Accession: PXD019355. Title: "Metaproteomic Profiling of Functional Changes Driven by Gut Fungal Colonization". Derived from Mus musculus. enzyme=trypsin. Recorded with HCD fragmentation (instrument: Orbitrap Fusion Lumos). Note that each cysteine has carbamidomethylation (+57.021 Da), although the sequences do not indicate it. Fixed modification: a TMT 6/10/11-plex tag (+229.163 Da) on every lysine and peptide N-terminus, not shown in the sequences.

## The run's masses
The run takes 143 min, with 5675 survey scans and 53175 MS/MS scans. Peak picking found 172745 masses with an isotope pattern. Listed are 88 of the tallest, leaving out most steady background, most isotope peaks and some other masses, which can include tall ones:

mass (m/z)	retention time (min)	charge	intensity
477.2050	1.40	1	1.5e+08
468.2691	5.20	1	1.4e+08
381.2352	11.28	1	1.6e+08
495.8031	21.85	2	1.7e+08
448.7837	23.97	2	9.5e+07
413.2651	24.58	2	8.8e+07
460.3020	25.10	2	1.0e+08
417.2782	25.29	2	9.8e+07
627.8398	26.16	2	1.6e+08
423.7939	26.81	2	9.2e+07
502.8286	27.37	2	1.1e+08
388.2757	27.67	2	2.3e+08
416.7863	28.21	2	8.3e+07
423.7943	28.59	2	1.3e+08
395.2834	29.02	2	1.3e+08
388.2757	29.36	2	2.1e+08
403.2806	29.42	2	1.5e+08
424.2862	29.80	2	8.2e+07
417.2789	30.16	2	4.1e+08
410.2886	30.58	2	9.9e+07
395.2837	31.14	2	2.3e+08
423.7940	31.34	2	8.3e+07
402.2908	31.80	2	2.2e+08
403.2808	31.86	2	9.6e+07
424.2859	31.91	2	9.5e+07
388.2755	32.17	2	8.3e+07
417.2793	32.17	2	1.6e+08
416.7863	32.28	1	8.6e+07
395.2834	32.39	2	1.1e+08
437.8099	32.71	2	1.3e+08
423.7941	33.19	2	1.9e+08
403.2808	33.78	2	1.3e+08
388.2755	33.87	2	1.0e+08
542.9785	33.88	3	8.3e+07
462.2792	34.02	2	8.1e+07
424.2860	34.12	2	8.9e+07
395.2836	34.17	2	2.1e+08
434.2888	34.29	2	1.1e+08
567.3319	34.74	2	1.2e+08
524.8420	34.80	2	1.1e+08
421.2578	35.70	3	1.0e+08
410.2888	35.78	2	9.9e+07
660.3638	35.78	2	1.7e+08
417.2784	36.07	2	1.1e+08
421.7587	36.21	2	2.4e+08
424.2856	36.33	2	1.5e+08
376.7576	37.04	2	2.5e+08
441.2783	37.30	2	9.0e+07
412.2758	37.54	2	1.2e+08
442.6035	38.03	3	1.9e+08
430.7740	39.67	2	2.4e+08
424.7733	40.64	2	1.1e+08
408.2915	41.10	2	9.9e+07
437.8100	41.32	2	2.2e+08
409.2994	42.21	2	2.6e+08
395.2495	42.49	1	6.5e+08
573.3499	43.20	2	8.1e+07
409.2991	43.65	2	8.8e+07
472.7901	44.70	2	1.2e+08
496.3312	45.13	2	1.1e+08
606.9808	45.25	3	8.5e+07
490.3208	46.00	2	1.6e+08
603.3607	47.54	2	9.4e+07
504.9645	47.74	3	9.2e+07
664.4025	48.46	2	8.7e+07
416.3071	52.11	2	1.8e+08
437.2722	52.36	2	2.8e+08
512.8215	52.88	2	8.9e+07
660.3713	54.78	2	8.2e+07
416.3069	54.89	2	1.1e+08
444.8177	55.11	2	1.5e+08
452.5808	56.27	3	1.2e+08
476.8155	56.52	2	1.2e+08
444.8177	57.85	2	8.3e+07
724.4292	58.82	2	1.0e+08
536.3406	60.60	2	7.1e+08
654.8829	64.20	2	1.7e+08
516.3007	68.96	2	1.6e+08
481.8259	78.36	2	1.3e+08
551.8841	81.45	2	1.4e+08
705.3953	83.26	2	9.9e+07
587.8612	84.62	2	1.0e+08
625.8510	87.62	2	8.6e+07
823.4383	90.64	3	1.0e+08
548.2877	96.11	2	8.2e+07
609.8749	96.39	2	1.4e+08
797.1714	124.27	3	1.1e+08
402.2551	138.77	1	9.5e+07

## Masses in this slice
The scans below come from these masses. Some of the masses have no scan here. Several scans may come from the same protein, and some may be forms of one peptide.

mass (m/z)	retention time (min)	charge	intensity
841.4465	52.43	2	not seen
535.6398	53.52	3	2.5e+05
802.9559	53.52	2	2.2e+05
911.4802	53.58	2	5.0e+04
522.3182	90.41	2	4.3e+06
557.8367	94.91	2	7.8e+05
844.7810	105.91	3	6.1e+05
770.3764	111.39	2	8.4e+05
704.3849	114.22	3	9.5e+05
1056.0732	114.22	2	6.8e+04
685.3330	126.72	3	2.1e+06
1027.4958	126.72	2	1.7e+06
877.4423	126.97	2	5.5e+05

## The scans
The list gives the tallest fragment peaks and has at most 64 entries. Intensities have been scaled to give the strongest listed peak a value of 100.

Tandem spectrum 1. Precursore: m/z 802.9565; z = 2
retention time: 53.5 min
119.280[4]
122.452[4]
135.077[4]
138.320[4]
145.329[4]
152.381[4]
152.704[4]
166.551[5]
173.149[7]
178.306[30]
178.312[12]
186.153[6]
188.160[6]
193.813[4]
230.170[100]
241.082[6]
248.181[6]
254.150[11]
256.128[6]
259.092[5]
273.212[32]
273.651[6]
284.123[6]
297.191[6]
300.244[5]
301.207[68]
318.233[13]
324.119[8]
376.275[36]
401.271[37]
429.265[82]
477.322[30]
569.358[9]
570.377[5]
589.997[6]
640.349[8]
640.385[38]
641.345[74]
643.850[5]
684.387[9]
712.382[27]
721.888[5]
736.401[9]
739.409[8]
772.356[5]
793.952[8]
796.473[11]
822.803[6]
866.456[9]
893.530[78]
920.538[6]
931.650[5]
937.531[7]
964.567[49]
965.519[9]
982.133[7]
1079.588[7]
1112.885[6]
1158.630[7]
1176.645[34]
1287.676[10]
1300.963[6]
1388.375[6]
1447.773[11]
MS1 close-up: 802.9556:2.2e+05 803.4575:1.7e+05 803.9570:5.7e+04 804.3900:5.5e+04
Peaks accounted for:
376.275 y1
477.322 y2
640.385 y3
796.473 y5
893.530 y6
964.567 y7
1079.588 y8
1176.645 y9
301.207 b1
429.265 b2
641.345 b4
712.382 b5
866.456 b7
965.519 b8
1158.630 y9-18
1287.676 y10-17
643.850 y10-18^2
273.212 a1
401.271 a2
684.387 a5
937.531 a8
793.952 precursor-18^2
254.150 PGV internal
284.123 PDA internal
230.170 cleaved tag
Candidates:
1) AQPDAPGVYTK: 0.99

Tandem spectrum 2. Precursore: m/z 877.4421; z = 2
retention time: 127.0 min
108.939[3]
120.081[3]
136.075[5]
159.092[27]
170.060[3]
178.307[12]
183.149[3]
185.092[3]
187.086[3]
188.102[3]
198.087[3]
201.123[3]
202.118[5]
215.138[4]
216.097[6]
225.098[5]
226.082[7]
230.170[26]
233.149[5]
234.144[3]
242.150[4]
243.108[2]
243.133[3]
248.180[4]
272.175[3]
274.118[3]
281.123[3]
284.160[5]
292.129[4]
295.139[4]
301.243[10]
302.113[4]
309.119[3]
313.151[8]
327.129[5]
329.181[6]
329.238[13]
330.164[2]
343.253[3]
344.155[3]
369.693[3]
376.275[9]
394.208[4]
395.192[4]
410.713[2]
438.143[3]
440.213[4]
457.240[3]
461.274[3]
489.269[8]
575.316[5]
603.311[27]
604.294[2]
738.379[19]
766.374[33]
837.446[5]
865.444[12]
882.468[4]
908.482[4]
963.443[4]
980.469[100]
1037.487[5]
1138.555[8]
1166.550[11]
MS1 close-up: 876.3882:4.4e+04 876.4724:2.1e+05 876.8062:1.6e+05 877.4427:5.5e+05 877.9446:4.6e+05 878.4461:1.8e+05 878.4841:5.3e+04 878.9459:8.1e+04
Peaks accounted for:
233.149 y2
329.238 b1
489.269 b2
603.311 b3
766.374 b4
865.444 b5
980.469 b6
1166.550 b7
215.138 y2-18
329.181 y3-18
330.164 y3-17
457.240 y4-18
963.443 b6-17
301.243 a1
461.274 a2
575.316 a3
738.379 a4
837.446 a5
1138.555 a7
188.102 NT-28 internal
198.087 NT-18 internal
216.097 NT internal
242.150 IQ internal
243.108 QN internal
274.118 DW-28 internal
302.113 DW internal
344.155 QNT internal
438.143 CNY internal
136.075 imm Y
159.092 imm W
230.170 cleaved tag
Candidates:
1) VCNYVDWIQNTI: 0.99

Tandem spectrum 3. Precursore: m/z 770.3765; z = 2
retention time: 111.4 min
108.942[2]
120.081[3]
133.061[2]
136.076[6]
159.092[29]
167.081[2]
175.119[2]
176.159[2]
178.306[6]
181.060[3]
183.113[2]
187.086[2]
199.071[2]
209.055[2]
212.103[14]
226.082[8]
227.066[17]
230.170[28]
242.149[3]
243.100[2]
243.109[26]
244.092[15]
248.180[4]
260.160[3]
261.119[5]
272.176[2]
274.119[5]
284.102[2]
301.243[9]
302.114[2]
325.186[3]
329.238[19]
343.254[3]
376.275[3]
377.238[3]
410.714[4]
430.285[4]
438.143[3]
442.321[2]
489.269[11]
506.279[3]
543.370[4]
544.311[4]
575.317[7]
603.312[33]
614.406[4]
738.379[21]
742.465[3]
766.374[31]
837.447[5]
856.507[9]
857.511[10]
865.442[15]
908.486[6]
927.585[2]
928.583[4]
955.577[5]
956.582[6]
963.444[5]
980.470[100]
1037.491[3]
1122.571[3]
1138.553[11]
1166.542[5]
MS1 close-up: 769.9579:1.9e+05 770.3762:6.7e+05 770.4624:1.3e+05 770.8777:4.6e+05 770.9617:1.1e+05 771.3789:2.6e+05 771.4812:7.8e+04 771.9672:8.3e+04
Compared with scan 2, the neutral mass is about 214.13 Da lighter. The peaks in common include that scan's b1, b2, b3, b4, b5, b6 and b7.
Peaks accounted for:
133.061 y1
261.119 y2
329.238 b1
489.269 b2
603.312 b3
766.374 b4
865.442 b5
980.470 b6
1166.542 b7
243.109 y2-18
244.092 y2-17
963.444 b6-17
301.243 a1
575.317 a3
738.379 a4
837.447 a5
1138.553 a7
242.149 IQ internal
274.119 DW-28 internal
302.114 DW internal
438.143 CNY internal
136.076 imm Y
159.092 imm W
230.170 cleaved tag
Candidates:
1) VCNYVDWIQN: 0.99

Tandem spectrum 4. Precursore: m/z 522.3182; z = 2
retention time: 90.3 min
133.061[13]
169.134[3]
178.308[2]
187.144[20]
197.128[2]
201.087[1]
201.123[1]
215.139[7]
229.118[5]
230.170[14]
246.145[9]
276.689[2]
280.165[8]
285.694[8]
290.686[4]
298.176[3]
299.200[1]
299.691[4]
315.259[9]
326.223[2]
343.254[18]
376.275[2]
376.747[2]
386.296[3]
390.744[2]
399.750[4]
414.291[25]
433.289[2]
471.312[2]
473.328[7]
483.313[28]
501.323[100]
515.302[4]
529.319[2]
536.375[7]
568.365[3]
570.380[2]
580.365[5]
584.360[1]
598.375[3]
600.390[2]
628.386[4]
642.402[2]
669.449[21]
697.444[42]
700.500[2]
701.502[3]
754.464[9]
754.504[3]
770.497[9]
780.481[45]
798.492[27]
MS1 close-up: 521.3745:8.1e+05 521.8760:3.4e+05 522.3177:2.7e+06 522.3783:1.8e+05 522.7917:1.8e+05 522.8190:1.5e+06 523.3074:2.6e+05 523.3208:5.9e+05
Peaks accounted for:
133.061 y1
246.145 y2
343.254 b1
414.291 b2
501.323 b3
598.375 b4
697.444 b5
798.492 b6
229.118 y2-17
483.313 b3-18
580.365 b4-18
780.481 b6-18
315.259 a1
386.296 a2
473.328 a3
570.380 a4
669.449 a5
770.497 a6
169.134 PV-28 internal
187.144 TL-28 internal
197.128 PV internal
201.123 VT internal
215.139 TL internal
280.165 PVT-18 internal
298.176 PVT internal
230.170 cleaved tag
Candidates:
1) LASPVTLN: 0.99

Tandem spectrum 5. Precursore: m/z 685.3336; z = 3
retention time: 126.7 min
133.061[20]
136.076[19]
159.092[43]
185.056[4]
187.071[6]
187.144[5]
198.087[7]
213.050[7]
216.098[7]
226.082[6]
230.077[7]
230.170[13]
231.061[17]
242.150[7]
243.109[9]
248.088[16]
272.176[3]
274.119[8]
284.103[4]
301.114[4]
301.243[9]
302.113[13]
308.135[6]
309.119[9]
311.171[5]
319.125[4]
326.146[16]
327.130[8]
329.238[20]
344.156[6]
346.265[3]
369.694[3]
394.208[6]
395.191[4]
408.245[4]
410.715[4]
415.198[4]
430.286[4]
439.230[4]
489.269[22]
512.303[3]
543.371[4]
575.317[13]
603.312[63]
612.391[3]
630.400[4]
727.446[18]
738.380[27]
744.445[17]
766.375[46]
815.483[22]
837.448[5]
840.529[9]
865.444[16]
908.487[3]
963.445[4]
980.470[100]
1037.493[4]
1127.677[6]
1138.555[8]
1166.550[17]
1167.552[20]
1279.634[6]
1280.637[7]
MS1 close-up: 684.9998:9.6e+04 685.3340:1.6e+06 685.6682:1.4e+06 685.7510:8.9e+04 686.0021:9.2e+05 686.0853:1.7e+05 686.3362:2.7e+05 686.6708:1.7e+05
Compared with scan 2, the neutral mass is about 300.11 Da heavier. Recurring here: that scan's b1, b2, b3, b4, b5, b6 and b7.
Peaks accounted for:
133.061 y1
248.088 y2
319.125 y3
329.238 b1
489.269 b2
603.312 b3
766.375 b4
865.444 b5
980.470 b6
1166.550 b7
1279.634 b8
230.077 y2-18
231.061 y2-17
301.114 y3-18
963.445 b6-17
301.243 a1
575.317 a3
738.380 a4
837.448 a5
1138.555 a7
187.071 AD internal
198.087 NT-18 internal
216.098 NT internal
242.150 IQ internal
243.109 QN internal
274.119 DW-28 internal
302.113 DW internal
326.146 QNT-18 internal
344.156 QNT internal
415.198 DWI internal
136.076 imm Y
159.092 imm W
230.170 cleaved tag
1167.552 b7+i
1280.637 b8+i
Candidates:
1) VCNYVDWIQNTIADN: 0.99

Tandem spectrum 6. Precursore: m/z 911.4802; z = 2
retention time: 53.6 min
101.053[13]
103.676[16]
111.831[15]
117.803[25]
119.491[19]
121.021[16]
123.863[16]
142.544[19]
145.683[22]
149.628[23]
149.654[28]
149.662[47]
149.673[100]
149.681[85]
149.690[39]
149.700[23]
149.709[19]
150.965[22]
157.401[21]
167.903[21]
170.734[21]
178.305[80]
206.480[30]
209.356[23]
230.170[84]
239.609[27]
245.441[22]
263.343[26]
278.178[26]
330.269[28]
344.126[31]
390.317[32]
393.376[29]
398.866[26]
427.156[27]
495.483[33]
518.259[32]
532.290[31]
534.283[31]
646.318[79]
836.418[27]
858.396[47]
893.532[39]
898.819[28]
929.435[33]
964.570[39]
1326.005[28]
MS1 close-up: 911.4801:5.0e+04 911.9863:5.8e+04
Against scan 1, this peptide measures about 217.05 Da heavier. The peaks in common include that scan's y6 and y7. Moved by the same mass: scan 1's b1 to 518.259 (b3 here), b2 to 646.318 (b4 here), b4 to 858.396 (b6 here), b5 to 929.435 (b7 here).
Peaks accounted for:
893.532 y6
964.570 y7
518.259 b3
646.318 b4
858.396 b6
929.435 b7
230.170 cleaved tag
Candidates:
1) GCAQPDAPGVYTK: 0.55

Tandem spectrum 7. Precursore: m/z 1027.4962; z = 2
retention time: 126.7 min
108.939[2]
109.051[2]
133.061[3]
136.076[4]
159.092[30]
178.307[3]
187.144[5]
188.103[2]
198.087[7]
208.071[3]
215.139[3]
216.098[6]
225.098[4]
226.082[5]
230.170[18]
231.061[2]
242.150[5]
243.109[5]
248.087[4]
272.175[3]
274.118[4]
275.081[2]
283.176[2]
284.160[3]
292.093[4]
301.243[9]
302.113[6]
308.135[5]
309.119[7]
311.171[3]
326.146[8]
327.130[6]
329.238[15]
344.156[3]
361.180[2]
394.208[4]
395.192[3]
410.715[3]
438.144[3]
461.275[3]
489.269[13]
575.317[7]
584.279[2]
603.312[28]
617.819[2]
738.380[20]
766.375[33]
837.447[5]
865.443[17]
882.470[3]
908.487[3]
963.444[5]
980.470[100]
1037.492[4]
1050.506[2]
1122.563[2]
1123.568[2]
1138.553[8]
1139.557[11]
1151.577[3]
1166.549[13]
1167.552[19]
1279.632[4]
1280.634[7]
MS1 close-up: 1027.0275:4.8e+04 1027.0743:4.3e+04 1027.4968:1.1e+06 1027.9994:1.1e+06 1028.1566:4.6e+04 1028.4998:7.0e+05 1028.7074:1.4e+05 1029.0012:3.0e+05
Same neutral mass as scan 5, at another charge and at about the same time. Recurring here: scan 5's b3, b4, b5, b6, b7, b8, y1 and y2.
Peaks accounted for:
133.061 y1
248.087 y2
329.238 b1
489.269 b2
603.312 b3
766.375 b4
865.443 b5
980.470 b6
1166.549 b7
1279.632 b8
231.061 y2-17
963.444 b6-17
301.243 a1
461.275 a2
575.317 a3
738.380 a4
837.447 a5
1138.553 a7
187.144 TI-28 internal
188.103 NT-28 internal
198.087 NT-18 internal
215.139 TI internal
216.098 NT internal
242.150 IQ internal
243.109 QN internal
274.118 DW-28 internal
275.081 CN internal
302.113 DW internal
326.146 QNT-18 internal
344.156 QNT internal
438.144 CNY internal
136.076 imm Y
159.092 imm W
230.170 cleaved tag
1139.557 a7+i
1167.552 b7+i
Candidates:
1) VCNYVDWIQNTIADN: 0.99

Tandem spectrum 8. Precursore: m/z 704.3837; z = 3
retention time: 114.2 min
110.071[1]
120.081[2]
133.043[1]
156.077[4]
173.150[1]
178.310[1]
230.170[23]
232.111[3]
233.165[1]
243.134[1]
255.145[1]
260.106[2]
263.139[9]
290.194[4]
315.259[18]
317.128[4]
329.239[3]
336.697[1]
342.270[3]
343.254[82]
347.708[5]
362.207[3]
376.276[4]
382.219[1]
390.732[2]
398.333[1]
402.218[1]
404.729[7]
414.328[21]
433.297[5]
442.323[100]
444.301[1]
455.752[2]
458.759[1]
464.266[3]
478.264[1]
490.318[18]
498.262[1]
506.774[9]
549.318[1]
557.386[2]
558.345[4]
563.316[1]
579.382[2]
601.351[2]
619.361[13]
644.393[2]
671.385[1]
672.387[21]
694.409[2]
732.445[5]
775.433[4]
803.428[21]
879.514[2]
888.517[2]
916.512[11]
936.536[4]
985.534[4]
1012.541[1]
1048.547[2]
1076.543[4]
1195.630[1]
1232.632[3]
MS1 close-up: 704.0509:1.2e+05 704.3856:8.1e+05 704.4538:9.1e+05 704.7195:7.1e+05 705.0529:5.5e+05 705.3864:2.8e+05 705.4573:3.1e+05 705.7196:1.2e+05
Peaks accounted for:
376.276 y1
433.297 y2
490.318 y3
619.361 y4
732.445 y5
879.514 y6
936.536 y7
1195.630 y9
343.254 b1
444.301 b2
558.345 b3
672.387 b4
803.428 b5
916.512 b6
1076.543 b7
1232.632 b9
601.351 y4-18
315.259 a1
644.393 a4
775.433 a5
888.517 a6
1048.547 a7
232.111 CV-28 internal
243.134 LE internal
260.106 CV internal
317.128 CVG internal
120.081 imm F
133.043 imm C(cam)
230.170 cleaved tag
Candidates:
1) ITNNMICVGFLEGGK: 0.99

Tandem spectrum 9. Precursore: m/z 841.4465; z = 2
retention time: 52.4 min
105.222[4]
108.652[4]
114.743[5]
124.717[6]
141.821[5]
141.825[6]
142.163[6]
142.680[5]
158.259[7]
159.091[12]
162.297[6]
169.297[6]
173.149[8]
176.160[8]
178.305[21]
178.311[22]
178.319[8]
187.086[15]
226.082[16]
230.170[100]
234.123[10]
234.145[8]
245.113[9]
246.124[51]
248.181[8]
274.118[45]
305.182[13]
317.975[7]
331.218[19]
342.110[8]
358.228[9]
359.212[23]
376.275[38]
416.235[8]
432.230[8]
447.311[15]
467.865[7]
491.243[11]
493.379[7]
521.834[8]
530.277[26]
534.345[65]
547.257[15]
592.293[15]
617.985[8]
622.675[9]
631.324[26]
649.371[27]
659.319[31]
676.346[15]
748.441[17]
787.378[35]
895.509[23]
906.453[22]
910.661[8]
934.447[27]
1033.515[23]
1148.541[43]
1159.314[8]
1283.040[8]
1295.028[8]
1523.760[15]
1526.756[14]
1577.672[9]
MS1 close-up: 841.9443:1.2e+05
Peaks accounted for:
376.275 y1
447.311 y2
534.345 y3
649.371 y4
748.441 y5
895.509 y6
359.212 b1
416.235 b2
530.277 b3
659.319 b4
787.378 b5
934.447 b6
1033.515 b7
1148.541 b8
331.218 a1
631.324 a4
906.453 a6
230.170 cleaved tag
Candidates:
1) EGNEQFVDSAK: 0.99

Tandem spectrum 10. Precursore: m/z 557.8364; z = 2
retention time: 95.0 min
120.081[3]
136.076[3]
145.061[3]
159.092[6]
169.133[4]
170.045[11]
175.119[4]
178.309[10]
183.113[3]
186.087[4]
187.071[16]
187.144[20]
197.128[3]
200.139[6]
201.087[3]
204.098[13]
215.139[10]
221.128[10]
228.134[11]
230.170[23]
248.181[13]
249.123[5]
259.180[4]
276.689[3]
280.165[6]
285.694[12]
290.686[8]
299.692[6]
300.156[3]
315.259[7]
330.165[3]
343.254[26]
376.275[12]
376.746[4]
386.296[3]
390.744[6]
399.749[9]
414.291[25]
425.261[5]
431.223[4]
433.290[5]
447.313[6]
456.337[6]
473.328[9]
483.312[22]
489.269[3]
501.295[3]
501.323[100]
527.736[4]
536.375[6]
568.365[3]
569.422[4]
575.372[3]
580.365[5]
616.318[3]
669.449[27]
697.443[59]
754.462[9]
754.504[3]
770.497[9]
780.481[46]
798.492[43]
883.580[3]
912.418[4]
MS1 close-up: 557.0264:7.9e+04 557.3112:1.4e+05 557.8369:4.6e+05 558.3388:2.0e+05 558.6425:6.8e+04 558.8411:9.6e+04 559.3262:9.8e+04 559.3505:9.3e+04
Compared with scan 4, this peptide measures about 71.04 Da heavier. Recurring here: that scan's b1, b2, b3, b5 and b6. Moved by the same mass: that scan's y1 to 204.098 (y2 here).
Peaks accounted for:
204.098 y2
343.254 b1
414.291 b2
501.323 b3
697.443 b5
798.492 b6
186.087 y2-18
187.071 y2-17
300.156 y3-17
483.312 b3-18
580.365 b4-18
780.481 b6-18
315.259 a1
386.296 a2
473.328 a3
669.449 a5
770.497 a6
169.133 PV-28 internal
187.144 TL-28 internal
197.128 PV internal
200.139 LN-28 internal
215.139 TL internal
228.134 LN internal
230.170 cleaved tag
Candidates:
1) LASPVTLNA: 0.99

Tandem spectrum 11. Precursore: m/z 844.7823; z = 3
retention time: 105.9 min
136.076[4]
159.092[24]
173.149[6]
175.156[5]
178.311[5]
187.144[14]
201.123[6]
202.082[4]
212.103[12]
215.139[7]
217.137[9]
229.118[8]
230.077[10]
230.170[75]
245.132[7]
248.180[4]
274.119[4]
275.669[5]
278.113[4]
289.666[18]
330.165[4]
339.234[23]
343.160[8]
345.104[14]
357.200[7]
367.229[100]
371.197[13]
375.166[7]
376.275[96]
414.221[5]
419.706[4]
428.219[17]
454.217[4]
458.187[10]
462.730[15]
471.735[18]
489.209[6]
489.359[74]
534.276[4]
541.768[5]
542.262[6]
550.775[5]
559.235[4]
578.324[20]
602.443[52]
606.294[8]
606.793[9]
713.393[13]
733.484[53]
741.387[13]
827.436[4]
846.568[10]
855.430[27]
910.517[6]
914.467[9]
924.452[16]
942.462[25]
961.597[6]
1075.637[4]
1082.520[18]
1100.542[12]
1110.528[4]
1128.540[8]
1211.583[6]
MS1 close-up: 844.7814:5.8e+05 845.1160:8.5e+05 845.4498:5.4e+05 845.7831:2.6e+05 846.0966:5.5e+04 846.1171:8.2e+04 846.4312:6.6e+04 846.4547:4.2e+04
Peaks accounted for:
376.275 y1
489.359 y2
602.443 y3
733.484 y4
846.568 y5
961.597 y6
1075.637 y7
367.229 b1
578.324 b3
289.666 b3^2
741.387 b4
371.197 b4^2
855.430 b5
428.219 b5^2
942.462 b6
471.735 b6^2
1128.540 b7
419.706 b5-17^2
924.452 b6-18
462.730 b6-18^2
1110.528 b7-18
1211.583 b8-18
606.294 b8-18^2
339.234 a1
713.393 a4
827.436 a5
914.467 a6
1100.542 a7
187.144 TL-28 internal
201.123 LD-28 internal
202.082 NS internal
212.103 PN internal
215.139 TL internal
217.137 IM-28 internal
229.118 LD internal
230.077 DN internal
245.132 IM internal
274.119 SW internal
278.113 NY internal
330.165 TLD internal
343.160 LDN internal
345.104 DND internal
375.166 PNY internal
458.187 LDND internal
489.209 PNYN internal
136.076 imm Y
159.092 imm W
230.170 cleaved tag
606.793 b8-18^2+i
Candidates:
1) HPNYNSWTLDNDIMLIK: 0.99

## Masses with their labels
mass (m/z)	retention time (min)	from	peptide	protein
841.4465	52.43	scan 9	EGNEQFVDSAK	Prss2
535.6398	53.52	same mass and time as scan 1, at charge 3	AQPDAPGVYTK	Prss2
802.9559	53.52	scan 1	AQPDAPGVYTK	Prss2
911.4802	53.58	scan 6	GCAQPDAPGVYTK (uncertain)	Prss2, if the peptide is right
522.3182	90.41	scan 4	LASPVTLN	Prss2 (or a close relative)
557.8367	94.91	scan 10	LASPVTLNA	Prss2 (or a close relative)
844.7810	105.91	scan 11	HPNYNSWTLDNDIMLIK	Prss2
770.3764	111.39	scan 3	VCNYVDWIQN	Prss2 (or a close relative)
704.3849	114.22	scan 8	ITNNMICVGFLEGGK	Prss2 (or a close relative)
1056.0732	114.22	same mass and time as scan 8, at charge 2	ITNNMICVGFLEGGK	Prss2 (or a close relative)
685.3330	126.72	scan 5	VCNYVDWIQNTIADN	Prss2
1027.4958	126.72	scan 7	VCNYVDWIQNTIADN	Prss2
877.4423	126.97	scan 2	VCNYVDWIQNTI	Prss2 (or a close relative)

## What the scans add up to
- Scans 1, 2, 3, 4, 5, 7, 8, 9, 10 and 11: 9 peptides of Anionic trypsin-2 (Prss2, P07146). These scans cover residues 82-92, 96-121, 179-193 and 221-246 of its 246 residues. 5 of the peptides could also come from a close relative. Scan 6 may belong here too.